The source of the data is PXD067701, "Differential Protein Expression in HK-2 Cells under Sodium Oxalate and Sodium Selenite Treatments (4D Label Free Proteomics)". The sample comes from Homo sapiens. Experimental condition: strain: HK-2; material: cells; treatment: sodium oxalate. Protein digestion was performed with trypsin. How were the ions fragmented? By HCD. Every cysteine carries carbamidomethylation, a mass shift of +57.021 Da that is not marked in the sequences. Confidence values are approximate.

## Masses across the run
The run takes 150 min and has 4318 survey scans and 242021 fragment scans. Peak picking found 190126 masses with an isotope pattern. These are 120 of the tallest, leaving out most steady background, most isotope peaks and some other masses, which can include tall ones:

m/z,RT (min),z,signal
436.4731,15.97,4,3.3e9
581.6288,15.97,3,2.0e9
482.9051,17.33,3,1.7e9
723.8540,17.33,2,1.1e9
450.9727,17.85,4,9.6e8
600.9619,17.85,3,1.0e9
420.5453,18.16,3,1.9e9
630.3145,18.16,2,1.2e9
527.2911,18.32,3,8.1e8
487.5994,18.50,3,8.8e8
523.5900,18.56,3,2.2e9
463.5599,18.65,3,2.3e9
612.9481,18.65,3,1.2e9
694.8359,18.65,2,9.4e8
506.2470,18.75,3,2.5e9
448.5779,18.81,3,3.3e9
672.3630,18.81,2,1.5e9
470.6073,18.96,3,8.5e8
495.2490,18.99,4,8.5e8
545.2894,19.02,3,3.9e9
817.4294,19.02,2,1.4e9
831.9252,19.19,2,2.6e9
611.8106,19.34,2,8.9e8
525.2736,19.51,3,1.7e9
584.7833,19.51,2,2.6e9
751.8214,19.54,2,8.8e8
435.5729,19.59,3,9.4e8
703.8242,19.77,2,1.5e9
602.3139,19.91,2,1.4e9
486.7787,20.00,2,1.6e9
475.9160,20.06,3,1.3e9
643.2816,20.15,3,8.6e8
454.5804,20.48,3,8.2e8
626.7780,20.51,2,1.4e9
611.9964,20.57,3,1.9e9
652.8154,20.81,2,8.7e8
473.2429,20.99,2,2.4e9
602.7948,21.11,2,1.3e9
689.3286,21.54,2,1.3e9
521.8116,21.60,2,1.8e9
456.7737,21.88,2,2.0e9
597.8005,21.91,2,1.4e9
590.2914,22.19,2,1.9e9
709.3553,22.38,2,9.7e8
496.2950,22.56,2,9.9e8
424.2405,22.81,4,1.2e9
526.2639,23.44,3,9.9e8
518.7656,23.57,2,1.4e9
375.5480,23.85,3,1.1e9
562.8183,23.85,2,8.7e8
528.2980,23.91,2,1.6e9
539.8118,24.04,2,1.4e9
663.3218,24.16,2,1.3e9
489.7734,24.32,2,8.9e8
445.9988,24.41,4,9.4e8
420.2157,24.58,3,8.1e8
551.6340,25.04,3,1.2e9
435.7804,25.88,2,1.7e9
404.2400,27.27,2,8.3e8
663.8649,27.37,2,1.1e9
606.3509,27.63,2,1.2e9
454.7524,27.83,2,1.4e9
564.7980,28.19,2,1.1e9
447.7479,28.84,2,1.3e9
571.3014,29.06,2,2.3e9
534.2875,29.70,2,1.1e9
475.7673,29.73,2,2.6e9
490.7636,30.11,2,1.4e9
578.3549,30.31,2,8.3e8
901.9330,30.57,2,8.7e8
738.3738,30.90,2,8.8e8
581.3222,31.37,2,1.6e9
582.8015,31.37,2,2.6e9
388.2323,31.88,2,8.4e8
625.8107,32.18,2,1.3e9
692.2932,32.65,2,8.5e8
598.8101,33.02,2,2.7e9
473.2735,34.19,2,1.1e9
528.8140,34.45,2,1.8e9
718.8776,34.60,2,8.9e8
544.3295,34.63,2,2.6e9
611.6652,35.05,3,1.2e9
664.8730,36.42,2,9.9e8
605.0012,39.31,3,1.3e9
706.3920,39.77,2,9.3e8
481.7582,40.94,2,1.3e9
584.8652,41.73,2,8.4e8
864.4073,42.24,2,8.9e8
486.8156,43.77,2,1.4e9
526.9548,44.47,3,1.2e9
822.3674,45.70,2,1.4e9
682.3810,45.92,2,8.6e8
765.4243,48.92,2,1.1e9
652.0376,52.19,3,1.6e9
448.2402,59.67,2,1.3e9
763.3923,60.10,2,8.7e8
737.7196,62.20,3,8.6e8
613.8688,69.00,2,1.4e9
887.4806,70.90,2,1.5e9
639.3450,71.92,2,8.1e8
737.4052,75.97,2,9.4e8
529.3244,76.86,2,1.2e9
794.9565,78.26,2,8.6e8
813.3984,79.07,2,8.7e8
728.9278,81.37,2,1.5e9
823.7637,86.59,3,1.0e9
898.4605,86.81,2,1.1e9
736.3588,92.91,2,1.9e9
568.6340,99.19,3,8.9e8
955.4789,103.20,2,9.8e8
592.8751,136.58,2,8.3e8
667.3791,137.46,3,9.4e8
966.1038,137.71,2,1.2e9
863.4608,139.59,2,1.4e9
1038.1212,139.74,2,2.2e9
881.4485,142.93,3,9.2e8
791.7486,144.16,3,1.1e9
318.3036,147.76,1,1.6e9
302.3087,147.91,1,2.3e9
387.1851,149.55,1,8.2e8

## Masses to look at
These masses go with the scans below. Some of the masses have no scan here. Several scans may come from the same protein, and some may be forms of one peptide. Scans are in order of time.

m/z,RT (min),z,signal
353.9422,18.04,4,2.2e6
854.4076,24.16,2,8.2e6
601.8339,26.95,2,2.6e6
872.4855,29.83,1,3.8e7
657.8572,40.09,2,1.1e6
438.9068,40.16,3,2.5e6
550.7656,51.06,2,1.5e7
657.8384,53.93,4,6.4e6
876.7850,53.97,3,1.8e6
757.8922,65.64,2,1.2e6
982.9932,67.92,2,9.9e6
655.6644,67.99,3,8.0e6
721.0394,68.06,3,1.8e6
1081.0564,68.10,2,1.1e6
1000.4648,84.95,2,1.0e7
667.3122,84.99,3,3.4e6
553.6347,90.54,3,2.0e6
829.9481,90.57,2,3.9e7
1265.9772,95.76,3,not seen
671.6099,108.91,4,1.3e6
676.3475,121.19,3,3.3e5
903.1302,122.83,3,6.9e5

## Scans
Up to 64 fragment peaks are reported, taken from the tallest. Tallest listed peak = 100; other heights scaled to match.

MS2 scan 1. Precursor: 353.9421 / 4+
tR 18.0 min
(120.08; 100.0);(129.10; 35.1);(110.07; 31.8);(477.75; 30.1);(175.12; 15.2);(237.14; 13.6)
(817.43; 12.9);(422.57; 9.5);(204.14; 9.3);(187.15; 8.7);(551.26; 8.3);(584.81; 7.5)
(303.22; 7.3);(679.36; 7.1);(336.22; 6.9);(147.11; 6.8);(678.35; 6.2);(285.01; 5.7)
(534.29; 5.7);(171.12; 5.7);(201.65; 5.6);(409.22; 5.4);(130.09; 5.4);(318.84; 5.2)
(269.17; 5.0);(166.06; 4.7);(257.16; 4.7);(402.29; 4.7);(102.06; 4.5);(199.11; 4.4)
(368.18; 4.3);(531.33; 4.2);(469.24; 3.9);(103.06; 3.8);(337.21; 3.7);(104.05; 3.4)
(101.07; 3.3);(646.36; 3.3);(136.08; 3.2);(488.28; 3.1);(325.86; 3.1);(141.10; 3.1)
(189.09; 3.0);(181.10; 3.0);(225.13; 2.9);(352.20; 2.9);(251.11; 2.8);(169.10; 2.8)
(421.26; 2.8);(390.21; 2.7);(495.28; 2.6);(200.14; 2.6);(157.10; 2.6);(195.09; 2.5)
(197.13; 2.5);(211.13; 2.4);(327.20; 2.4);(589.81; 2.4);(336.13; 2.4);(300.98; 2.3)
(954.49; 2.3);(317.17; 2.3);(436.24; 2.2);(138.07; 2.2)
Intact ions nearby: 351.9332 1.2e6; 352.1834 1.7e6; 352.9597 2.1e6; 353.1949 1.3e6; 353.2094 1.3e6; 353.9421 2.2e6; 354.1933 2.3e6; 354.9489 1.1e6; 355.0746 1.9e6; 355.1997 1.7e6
Proposed peptide: FPTIHGNDEVKR, firm
Fragment ions:
120.08 imm(F)
110.07 imm(H)
477.75 y8²⁺
175.12 y1
817.43 y7
422.57 y11³⁺
584.81 y10²⁺
303.22 y2
534.29 y9²⁺
171.12 PT-CO internal
201.65 y3²⁺
409.22 y7²⁺
318.84 y8³⁺
257.16 y4-H2O²⁺
402.29 y3
102.06 imm(E)
199.11 PT internal
531.33 y4
469.24 y8-NH3²⁺
646.36 y5
181.10 PT-H2O internal
352.20 TIH internal
390.21 y10³⁺
195.09 HG internal
954.49 y8

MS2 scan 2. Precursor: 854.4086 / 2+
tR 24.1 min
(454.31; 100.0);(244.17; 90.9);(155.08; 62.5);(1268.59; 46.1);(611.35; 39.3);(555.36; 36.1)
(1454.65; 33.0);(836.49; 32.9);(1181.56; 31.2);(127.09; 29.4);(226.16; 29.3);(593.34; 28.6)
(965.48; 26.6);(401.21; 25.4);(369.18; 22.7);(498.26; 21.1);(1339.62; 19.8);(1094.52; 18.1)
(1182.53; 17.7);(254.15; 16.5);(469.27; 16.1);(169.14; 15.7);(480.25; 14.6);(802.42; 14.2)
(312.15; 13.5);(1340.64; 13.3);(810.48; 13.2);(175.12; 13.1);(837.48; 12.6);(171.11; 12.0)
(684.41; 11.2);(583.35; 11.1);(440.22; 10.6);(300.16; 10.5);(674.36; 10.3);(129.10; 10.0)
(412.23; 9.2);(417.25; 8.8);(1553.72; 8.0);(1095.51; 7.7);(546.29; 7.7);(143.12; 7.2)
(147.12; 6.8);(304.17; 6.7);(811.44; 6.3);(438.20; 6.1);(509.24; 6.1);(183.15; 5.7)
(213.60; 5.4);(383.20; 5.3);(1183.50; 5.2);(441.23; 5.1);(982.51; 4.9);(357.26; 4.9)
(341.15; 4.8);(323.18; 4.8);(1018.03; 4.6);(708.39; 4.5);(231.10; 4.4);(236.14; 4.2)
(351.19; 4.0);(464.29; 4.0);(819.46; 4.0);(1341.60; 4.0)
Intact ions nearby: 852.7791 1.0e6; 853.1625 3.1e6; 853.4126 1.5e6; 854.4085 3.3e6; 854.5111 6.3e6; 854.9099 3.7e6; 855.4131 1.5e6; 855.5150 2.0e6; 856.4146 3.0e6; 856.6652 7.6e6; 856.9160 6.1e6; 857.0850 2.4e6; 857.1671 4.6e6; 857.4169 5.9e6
Proposed peptide: GPVDASSEYQQELER, firm
Fragment ions:
155.08 b2
1268.59 y10
1454.65 y12
1181.56 y9
127.09 a2
226.16 a3
965.48 y7
369.18 b4
1339.62 y11
1094.52 y8
254.15 b3
802.42 y6
175.12 y1
440.22 b5
674.36 y5
412.23 a5
417.25 y3
1553.72 y13
546.29 y4
304.17 y2
509.24 b6-H2O
383.20 PVDA internal
236.14 b3-H2O

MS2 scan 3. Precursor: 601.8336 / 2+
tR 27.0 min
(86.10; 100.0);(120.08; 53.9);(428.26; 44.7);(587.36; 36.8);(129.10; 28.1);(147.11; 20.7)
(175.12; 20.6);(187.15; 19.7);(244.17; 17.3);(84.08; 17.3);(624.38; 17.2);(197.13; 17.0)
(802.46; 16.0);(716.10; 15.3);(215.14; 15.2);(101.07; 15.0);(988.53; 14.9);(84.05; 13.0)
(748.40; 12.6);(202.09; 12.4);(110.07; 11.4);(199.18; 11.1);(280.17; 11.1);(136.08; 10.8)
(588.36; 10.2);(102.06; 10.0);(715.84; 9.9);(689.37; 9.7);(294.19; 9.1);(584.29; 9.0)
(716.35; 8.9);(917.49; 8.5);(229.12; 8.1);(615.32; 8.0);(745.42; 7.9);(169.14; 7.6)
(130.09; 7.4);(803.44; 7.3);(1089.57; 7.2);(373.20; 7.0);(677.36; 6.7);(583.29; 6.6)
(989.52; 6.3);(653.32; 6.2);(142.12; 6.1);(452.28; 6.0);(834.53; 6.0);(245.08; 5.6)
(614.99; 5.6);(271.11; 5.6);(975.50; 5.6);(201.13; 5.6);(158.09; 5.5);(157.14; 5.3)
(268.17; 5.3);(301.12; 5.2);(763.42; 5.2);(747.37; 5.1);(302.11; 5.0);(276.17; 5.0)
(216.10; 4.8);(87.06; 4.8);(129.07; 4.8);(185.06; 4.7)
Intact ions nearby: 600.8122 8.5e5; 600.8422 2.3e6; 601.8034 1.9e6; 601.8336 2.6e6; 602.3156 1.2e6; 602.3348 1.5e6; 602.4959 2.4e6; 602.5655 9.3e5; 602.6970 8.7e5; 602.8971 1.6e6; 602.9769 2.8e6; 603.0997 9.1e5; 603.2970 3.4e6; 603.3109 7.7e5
Proposed peptide: LTADSQPPVFK, firm
Fragment ions:
86.10 imm(L/I)
120.08 imm(F)
587.36 y5
129.10 y1-H2O
147.11 y1
187.15 a2
84.08 imm(K-NH3)
197.13 b2-H2O
802.46 y7
215.14 b2
101.07 imm(Q)
988.53 y9
84.05 imm(Q-NH3)
294.19 y2
917.49 y8
130.09 y1-NH3
1089.57 y10
268.17 b3-H2O
216.10 SQ internal

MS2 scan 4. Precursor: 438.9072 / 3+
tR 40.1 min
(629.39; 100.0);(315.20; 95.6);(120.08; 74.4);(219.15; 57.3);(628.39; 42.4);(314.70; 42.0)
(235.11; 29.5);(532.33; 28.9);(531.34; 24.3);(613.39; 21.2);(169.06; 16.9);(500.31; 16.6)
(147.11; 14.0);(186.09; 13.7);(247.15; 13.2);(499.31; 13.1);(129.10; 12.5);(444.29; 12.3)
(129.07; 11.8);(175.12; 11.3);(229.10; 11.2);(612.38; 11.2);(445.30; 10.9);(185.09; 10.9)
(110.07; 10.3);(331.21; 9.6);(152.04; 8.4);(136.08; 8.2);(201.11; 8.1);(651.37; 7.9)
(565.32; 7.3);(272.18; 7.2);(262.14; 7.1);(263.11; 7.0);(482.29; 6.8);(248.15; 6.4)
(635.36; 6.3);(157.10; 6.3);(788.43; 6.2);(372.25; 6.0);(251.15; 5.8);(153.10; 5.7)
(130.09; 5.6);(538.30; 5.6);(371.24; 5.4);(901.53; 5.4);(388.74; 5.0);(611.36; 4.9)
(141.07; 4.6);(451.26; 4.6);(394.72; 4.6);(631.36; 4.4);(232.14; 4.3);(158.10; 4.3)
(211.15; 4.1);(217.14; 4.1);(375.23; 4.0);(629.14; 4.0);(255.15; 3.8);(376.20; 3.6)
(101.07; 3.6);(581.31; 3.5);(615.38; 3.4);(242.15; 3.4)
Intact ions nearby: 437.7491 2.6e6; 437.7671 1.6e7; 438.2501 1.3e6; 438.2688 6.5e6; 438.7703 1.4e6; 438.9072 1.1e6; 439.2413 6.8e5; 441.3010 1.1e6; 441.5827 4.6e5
Proposed peptide: GQPMIHIYLDK, good
Fragment ions:
169.06 b2-NH3
147.11 y1
186.09 b2
129.10 y1-H2O
110.07 imm(H)
136.08 imm(Y)
651.37 y5
565.32 y9²⁺
262.14 y2
788.43 y6
130.09 y1-NH3
538.30 y4
901.53 y7
451.26 y7²⁺
394.72 y6²⁺
158.10 a2
375.23 y3
255.15 a3
101.07 imm(Q)

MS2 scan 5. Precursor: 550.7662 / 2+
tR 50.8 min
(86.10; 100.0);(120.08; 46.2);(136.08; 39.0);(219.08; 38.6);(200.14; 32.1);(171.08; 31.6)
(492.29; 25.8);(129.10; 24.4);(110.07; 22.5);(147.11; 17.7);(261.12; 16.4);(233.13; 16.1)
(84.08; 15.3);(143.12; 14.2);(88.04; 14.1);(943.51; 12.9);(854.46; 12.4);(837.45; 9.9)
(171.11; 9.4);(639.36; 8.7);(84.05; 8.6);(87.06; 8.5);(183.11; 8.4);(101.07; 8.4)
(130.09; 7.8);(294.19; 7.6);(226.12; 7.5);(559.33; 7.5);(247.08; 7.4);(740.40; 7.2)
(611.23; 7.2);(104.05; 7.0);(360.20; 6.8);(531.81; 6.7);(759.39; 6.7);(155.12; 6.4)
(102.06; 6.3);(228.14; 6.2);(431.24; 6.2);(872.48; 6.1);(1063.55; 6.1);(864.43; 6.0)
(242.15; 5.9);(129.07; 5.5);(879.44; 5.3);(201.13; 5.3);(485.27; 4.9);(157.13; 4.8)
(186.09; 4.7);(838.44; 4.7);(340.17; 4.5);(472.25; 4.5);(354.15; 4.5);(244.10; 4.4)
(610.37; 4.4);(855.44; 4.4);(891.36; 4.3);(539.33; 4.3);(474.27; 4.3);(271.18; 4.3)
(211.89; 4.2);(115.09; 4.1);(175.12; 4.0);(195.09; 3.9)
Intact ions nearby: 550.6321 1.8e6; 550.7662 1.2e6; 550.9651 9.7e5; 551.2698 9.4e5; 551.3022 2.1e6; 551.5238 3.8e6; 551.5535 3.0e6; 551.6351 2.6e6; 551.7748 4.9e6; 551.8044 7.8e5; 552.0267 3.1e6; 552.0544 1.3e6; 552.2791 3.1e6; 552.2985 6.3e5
Proposed peptide: DMNTFPTFK, firm
Fragment ions:
120.08 imm(F)
219.08 a2
492.29 y4
129.10 y1-H2O
147.11 y1
84.08 imm(K-NH3)
88.04 a1
854.46 y7
639.36 y5
87.06 imm(N)
130.09 y1-NH3
294.19 y2
247.08 b2
740.40 y6
104.05 imm(M)
474.27 y4-H2O

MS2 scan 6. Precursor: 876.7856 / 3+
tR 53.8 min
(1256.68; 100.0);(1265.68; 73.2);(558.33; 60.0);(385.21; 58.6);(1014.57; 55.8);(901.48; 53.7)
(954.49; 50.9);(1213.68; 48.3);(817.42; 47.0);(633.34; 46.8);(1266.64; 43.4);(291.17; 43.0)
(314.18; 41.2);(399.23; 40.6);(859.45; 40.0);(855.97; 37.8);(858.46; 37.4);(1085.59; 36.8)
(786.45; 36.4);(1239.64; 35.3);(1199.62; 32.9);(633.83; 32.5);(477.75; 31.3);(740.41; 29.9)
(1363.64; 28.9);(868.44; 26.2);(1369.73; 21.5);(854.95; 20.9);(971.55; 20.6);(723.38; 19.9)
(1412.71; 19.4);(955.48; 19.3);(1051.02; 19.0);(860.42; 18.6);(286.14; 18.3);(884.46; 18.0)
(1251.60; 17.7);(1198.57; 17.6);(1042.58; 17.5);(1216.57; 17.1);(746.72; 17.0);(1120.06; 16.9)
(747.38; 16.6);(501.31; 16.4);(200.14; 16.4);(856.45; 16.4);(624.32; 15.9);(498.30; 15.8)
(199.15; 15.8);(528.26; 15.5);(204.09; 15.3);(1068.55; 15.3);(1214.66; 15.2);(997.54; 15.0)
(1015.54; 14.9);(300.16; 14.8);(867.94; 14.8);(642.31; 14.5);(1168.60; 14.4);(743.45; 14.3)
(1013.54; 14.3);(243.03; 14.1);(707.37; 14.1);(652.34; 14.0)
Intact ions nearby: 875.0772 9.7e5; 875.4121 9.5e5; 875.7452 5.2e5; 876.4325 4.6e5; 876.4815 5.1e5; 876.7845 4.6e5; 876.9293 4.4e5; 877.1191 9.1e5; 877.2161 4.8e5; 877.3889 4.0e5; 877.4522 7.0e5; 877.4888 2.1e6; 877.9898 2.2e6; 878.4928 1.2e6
Proposed peptide: NLYHNLCTSLFPTIHGNDEVKR, good
Fragment ions:
1265.68 y11
954.49 y8
817.42 y7
633.34 y11²⁺
1363.64 b11
1412.71 y12
1051.02 y18²⁺
1198.57 b10-H2O
1216.57 b10
200.14 a2
624.32 y11-H2O²⁺
528.26 b4
642.31 b5
1168.60 y10

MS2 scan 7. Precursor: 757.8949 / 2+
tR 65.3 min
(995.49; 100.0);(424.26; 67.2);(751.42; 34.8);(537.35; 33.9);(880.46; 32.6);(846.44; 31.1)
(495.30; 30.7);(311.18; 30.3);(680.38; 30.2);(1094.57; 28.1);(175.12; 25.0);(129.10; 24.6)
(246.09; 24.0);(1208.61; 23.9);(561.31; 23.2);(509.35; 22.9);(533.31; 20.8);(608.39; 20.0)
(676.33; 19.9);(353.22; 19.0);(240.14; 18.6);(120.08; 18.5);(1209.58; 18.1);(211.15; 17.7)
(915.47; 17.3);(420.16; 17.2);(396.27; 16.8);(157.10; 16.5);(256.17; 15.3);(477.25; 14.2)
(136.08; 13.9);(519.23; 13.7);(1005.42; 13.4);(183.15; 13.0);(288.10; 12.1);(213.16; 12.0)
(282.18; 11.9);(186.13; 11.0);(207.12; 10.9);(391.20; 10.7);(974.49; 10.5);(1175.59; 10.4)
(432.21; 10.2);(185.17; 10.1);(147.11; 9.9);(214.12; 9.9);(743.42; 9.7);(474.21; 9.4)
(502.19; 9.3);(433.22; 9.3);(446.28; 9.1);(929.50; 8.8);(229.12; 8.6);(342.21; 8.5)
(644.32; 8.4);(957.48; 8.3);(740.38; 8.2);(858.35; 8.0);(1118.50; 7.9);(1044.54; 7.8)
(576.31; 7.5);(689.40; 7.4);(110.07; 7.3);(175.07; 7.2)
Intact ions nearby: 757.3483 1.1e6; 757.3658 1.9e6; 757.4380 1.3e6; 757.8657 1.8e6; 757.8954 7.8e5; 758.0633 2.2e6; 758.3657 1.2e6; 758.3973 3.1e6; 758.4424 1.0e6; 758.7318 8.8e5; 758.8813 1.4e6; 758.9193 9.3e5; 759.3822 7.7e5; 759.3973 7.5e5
Proposed peptide: VLLALFCHEPCR, fair
Fragment ions:
175.12 y1
120.08 imm(F)
1005.42 y7
213.16 b2
432.21 y3
185.17 a2
858.35 y6
1118.50 y8
110.07 imm(H)

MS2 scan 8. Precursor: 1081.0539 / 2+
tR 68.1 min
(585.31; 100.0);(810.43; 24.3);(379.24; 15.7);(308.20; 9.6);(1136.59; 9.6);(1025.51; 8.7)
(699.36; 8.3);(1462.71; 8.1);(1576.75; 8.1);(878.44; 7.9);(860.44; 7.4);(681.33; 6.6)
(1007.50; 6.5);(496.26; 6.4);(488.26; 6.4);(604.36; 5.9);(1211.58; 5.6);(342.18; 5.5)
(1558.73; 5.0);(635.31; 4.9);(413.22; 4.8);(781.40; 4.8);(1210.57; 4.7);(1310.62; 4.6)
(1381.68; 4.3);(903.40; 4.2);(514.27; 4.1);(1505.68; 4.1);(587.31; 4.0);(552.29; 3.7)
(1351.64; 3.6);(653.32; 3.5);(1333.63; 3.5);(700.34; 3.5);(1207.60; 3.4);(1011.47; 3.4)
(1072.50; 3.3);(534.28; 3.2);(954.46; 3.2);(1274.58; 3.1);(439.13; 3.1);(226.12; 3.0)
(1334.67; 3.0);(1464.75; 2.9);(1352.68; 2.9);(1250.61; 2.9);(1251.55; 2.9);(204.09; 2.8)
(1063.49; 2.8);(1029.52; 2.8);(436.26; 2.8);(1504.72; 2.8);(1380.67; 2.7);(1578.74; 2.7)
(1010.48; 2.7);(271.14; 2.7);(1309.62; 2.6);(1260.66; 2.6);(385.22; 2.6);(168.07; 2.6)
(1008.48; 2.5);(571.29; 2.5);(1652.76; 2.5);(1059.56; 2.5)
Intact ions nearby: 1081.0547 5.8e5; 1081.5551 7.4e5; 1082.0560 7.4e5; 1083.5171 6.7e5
Proposed peptide: GAAAAATGQPGTAPAGTPGAPPLAGM, good
Fragment ions:
585.31 y6
810.43 y9
379.24 APPL internal
308.20 PPL internal
1136.59 y13
1025.51 b13
1462.71 y17
1576.75 b20
681.33 b9-H2O
1007.50 b13-H2O
496.26 b7-H2O
488.26 y5
342.18 b5
1558.73 b20-H2O
413.22 b6
514.27 b7
1351.64 b17
1333.63 b17-H2O
1207.60 y14
954.46 b12
226.12 QP internal
1250.61 b16
271.14 b4
385.22 a6
1008.48 b13-NH3
571.29 b8

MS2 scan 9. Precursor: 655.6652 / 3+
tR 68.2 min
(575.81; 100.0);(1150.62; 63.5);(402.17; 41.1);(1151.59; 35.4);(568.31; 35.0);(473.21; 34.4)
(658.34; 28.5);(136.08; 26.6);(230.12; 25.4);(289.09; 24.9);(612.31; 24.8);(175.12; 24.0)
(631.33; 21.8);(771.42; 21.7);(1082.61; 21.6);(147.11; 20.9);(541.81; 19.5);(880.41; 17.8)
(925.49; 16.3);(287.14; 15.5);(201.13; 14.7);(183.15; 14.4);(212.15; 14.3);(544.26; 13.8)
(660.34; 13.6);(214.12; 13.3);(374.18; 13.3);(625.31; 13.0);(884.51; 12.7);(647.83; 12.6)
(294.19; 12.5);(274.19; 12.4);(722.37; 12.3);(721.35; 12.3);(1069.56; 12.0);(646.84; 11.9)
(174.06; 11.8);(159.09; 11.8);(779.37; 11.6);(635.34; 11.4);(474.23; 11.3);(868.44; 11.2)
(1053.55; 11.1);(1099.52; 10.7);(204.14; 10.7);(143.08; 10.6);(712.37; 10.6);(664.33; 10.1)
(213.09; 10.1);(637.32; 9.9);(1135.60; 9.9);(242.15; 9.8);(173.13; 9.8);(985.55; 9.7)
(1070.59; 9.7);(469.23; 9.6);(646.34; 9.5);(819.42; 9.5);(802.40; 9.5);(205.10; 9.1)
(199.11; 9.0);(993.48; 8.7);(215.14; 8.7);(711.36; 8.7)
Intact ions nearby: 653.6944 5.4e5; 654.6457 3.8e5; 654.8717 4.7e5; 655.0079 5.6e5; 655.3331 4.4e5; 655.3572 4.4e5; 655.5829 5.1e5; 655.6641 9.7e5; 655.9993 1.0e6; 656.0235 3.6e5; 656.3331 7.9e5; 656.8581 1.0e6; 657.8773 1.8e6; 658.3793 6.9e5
Proposed peptide: (ac)-MDLAAAAEPGAGSQHLEVR, firm
Fragment ions:
575.81 y11²⁺
1150.62 y11
402.17 b3
473.21 b4
289.09 b2
175.12 y1
631.33 y12-H2O²⁺
925.49 y8
544.26 b5
214.12 AAA internal
374.18 a3
274.19 y2
174.06 b1
1053.55 y10
711.36 y14²⁺

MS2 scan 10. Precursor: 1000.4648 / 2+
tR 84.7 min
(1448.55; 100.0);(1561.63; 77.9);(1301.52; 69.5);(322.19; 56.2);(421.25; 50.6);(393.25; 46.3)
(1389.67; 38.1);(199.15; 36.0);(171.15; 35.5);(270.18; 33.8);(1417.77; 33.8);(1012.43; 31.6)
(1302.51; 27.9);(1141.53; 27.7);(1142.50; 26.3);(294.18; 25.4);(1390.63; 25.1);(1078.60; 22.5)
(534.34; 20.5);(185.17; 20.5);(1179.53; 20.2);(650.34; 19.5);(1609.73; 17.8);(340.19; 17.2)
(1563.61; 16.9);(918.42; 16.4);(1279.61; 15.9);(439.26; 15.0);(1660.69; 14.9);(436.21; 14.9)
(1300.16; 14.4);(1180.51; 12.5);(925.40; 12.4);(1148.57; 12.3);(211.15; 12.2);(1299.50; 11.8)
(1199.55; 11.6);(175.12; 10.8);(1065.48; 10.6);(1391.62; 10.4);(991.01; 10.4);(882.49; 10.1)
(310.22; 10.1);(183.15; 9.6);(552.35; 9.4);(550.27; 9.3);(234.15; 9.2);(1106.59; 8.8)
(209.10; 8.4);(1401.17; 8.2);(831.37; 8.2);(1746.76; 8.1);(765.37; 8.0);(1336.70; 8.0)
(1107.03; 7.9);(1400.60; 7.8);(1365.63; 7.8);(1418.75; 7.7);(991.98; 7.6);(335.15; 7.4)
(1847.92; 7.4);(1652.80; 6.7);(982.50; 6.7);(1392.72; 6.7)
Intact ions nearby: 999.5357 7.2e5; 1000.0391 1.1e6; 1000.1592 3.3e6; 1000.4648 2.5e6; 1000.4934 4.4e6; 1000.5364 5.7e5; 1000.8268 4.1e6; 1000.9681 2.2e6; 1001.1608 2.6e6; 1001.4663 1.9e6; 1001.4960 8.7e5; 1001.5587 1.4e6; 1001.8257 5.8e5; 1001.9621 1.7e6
Proposed peptide: EPLVLFCESCDTLTCR, firm
Fragment ions:
1448.55 y11
1301.52 y10
421.25 b4-H2O
1012.43 y8
534.34 b5-H2O
650.34 y5
340.19 b3
439.26 b4
436.21 y3
925.40 y7
175.12 y1
310.22 PLV internal
552.35 b5
765.37 y6
335.15 y2

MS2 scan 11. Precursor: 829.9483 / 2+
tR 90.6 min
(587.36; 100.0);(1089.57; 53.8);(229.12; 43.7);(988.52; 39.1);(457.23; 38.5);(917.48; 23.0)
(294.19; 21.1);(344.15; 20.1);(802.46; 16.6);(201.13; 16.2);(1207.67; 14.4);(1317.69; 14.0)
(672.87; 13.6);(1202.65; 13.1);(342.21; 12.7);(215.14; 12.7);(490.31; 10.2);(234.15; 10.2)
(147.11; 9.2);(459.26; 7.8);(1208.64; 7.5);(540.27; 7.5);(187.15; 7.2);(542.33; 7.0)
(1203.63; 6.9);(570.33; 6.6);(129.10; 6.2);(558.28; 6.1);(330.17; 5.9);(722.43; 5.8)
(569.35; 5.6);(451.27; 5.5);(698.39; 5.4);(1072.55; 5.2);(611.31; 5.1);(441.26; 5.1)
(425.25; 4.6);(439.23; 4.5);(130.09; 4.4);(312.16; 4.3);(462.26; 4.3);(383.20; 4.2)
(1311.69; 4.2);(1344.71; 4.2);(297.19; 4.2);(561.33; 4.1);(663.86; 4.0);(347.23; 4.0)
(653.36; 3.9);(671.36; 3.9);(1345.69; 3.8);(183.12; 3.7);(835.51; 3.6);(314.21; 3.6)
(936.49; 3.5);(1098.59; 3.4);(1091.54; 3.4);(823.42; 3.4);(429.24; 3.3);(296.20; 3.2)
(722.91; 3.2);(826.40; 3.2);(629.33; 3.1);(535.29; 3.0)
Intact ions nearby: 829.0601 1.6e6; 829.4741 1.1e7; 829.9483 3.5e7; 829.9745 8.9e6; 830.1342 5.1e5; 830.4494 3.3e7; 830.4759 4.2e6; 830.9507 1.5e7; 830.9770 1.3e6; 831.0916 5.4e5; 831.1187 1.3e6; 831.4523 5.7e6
Against scan 3, the neutral mass is about 456.23 Da heavier. Shared peaks include scan 3's y1, y2, y5, y7, y8, y9 and y10. Moved by the same mass: scan 3's b2 to 671.36 (b6 here).
Proposed peptide: LDLDLTADSQPPVFK, firm
Fragment ions:
587.36 y5
1089.57 y10
229.12 b2
988.52 y9
457.23 b4
917.48 y8
294.19 y2
344.15 DLD internal
802.46 y7
201.13 a2
1317.69 y12
1202.65 y11
342.21 b3
215.14 LT internal
490.31 y4
147.11 y1
187.15 LT-CO internal
542.33 a5
570.33 b5
129.10 y1-H2O
1072.55 y10-NH3
130.09 y1-NH3
653.36 b6-H2O
671.36 b6
314.21 a3
429.24 a4

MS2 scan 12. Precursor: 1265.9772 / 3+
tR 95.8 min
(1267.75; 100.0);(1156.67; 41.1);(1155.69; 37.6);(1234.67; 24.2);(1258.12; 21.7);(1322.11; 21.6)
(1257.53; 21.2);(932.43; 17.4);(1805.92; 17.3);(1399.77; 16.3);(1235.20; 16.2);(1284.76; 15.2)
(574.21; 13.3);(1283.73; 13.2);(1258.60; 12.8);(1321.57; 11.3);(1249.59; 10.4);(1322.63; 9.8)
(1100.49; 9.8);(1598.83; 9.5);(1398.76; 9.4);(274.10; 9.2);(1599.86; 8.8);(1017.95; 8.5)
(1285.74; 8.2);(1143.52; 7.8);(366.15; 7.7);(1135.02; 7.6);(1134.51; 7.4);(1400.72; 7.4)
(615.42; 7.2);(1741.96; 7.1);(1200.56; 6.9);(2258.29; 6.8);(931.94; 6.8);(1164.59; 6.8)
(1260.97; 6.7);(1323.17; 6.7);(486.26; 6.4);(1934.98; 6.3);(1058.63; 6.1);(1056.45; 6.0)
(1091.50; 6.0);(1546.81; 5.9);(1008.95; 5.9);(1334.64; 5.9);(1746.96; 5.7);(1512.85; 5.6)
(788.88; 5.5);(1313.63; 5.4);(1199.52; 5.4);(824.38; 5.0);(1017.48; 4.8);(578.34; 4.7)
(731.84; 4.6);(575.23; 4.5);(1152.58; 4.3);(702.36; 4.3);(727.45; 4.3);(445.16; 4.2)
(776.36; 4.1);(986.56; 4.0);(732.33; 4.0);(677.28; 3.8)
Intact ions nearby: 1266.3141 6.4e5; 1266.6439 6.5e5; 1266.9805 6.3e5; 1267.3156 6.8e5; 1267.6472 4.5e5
Proposed peptide: FCHEPCRPLHQLATDSTFSLDQPGGTLDLTLIR, good
Fragment ions:
1155.69 y11
574.21 b4
1283.73 y12
1398.76 y13
1134.51 b19-NH3²⁺
615.42 y5
931.94 b15²⁺
1058.63 y10
578.34 y11²⁺
731.84 b11²⁺
445.16 b3

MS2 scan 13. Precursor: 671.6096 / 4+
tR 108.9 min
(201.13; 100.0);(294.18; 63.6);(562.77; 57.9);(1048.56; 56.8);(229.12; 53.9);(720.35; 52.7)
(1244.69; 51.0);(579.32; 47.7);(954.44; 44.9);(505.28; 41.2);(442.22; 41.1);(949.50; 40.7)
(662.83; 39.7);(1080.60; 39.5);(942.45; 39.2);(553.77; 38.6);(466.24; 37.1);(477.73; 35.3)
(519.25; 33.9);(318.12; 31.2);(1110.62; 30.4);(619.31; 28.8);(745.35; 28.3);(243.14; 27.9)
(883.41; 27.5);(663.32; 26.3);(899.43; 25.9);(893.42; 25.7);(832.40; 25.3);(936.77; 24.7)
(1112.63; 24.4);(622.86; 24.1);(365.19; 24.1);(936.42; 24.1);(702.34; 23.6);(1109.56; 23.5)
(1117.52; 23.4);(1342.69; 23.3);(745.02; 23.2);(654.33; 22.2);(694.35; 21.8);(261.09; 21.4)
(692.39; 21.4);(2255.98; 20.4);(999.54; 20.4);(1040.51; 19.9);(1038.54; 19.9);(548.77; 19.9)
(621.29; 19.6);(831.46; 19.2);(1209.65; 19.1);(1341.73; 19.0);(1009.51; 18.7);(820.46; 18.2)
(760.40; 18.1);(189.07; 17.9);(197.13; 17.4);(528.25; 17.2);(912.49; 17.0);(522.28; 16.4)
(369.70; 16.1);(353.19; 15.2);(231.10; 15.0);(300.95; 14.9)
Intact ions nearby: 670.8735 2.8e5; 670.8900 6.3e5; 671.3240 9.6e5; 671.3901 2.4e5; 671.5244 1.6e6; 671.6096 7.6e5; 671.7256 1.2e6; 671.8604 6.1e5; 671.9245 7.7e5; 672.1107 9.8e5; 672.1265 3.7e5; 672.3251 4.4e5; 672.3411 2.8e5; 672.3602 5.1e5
Proposed peptide: THSHSAVYATSLSPPVVEQIITSMK, firm
Fragment ions:
294.18 PPV internal
562.77 b11-H2O²⁺
1048.56 y9
720.35 b7
1244.69 y11
579.32 y5
954.44 b9
949.50 y8
662.83 b13-H2O²⁺
466.24 y8-H2O²⁺
477.73 b9²⁺
519.25 b10-H2O²⁺
619.31 b12-H2O²⁺
883.41 b8
622.86 y11²⁺
365.19 y3
936.42 b9-H2O
702.34 b7-H2O
1109.56 b21²⁺
692.39 y6
1341.73 y12
820.46 y7
528.25 b10²⁺

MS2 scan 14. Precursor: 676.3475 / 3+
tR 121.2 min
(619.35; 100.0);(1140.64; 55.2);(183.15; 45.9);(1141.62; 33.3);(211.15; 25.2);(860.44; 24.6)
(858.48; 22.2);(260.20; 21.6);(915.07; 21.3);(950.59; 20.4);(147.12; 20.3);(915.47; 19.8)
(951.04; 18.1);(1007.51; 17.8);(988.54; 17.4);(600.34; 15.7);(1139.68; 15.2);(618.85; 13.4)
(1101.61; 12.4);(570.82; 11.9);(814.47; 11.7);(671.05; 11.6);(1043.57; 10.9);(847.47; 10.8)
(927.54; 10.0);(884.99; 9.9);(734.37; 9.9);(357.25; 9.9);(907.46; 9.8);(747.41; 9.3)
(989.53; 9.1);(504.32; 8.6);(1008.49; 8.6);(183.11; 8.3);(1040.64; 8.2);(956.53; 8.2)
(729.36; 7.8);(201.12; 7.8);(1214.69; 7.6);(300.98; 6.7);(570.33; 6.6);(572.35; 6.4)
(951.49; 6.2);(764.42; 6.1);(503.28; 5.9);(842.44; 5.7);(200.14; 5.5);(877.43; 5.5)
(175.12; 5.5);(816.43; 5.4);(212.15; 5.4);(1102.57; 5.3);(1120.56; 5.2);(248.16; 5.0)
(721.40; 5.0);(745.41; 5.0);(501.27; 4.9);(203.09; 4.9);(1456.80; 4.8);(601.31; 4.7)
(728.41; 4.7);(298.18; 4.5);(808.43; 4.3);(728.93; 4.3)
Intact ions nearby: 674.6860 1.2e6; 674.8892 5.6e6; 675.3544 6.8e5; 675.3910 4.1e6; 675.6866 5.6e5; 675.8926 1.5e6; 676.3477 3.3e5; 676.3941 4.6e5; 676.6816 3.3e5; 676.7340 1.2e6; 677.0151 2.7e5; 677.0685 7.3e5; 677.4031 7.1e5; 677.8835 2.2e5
Proposed peptide: KVDSAVFCLCLDDFPIK, firm
Fragment ions:
619.35 y5
211.15 b2-NH3
260.20 y2
147.12 y1
1007.51 y8
600.34 b6
847.47 y7
734.37 y6
357.25 y3
907.46 b8
747.41 b7
504.32 y4
572.35 a6
1102.57 y9-H2O
1120.56 y9
501.27 b5

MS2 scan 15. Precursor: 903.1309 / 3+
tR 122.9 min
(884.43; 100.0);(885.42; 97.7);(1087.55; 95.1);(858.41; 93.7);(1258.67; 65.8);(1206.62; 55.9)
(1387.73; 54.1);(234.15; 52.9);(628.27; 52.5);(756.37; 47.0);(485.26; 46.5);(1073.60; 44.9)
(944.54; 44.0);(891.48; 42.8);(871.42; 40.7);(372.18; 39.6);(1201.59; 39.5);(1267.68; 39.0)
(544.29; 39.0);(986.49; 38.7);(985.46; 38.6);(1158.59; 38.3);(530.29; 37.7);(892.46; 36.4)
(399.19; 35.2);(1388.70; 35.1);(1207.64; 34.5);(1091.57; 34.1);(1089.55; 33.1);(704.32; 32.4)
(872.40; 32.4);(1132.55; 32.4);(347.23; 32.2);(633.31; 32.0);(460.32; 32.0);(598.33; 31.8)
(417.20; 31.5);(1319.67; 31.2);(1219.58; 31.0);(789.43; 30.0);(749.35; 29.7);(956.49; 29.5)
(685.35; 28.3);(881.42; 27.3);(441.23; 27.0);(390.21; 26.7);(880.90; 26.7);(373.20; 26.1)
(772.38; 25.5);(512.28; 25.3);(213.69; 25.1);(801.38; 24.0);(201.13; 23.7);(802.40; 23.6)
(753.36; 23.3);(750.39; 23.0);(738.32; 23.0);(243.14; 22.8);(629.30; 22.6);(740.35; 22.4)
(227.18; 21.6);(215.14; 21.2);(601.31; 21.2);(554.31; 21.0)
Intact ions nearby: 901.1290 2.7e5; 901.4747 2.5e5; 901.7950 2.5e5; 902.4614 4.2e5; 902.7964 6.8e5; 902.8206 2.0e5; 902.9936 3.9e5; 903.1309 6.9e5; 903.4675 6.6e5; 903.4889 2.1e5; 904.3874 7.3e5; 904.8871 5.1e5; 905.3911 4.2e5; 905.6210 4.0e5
Proposed peptide: GVHFLMADGGFSVEGQENLQEILSK via the M+2 peak, firm
Fragment ions:
1258.67 y11
1206.62 y22²⁺
1387.73 y12
234.15 y2
1073.60 y9
944.54 y8
871.42 b8
985.46 b10
872.40 b17-H2O²⁺
1132.55 b11
347.23 y3
460.32 y4
1219.58 b12
685.35 b6
881.42 b17²⁺
441.23 b4
554.31 b5

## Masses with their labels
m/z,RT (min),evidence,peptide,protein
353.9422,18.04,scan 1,FPTIHGNDEVKR,MCM6
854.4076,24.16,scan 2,GPVDASSEYQQELER,ATP5PF
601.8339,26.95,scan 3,LTADSQPPVFK,TRIM28
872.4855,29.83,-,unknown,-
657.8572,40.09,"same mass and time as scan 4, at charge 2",GQPMIHIYLDK,EWSR1
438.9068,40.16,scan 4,GQPMIHIYLDK,EWSR1
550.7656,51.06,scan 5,DMNTFPTFK,ATP5PF
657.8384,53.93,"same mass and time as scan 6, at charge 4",NLYHNLCTSLFPTIHGNDEVKR,MCM6
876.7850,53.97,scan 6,NLYHNLCTSLFPTIHGNDEVKR,MCM6
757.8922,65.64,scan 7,VLLALFCHEPCR (uncertain),"TRIM28, if the peptide is right"
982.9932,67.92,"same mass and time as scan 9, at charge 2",(ac)-MDLAAAAEPGAGSQHLEVR,MCM6
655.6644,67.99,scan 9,(ac)-MDLAAAAEPGAGSQHLEVR,MCM6
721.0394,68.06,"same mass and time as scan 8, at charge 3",GAAAAATGQPGTAPAGTPGAPPLAGM,TRIM28
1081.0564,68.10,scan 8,GAAAAATGQPGTAPAGTPGAPPLAGM,TRIM28
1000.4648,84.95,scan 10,EPLVLFCESCDTLTCR,TRIM28
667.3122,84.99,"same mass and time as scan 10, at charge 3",EPLVLFCESCDTLTCR,TRIM28
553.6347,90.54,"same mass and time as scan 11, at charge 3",LDLDLTADSQPPVFK,TRIM28
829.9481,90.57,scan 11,LDLDLTADSQPPVFK,TRIM28
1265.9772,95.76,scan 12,FCHEPCRPLHQLATDSTFSLDQPGGTLDLTLIR,TRIM28
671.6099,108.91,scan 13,THSHSAVYATSLSPPVVEQIITSMK,SPTLC2
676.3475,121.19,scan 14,KVDSAVFCLCLDDFPIK,CPT2
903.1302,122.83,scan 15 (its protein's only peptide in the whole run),GVHFLMADGGFSVEGQENLQEILSK via the M+2 peak,CMTR1 (rests on one peptide)

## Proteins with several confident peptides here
- Scans 1, 6 and 9: 3 peptides of DNA replication licensing factor MCM6 (MCM6, Q14566). These scans cover residues 1-19 and 345-366 of its 821 residues.
- Scans 2 and 5: 2 peptides of ATP synthase peripheral stalk subunit F6, mitochondrial (ATP5PF, P18859). These scans cover residues 59-73 and 86-94 of its 108 residues.
- Scans 3, 8, 10, 11 and 12: 5 peptides of Transcription intermediary factor 1-beta (TRIM28, Q13263). These scans cover residues 215-230, 493-507, 525-550 and 712-744 of its 835 residues. Scan 7 may belong here too.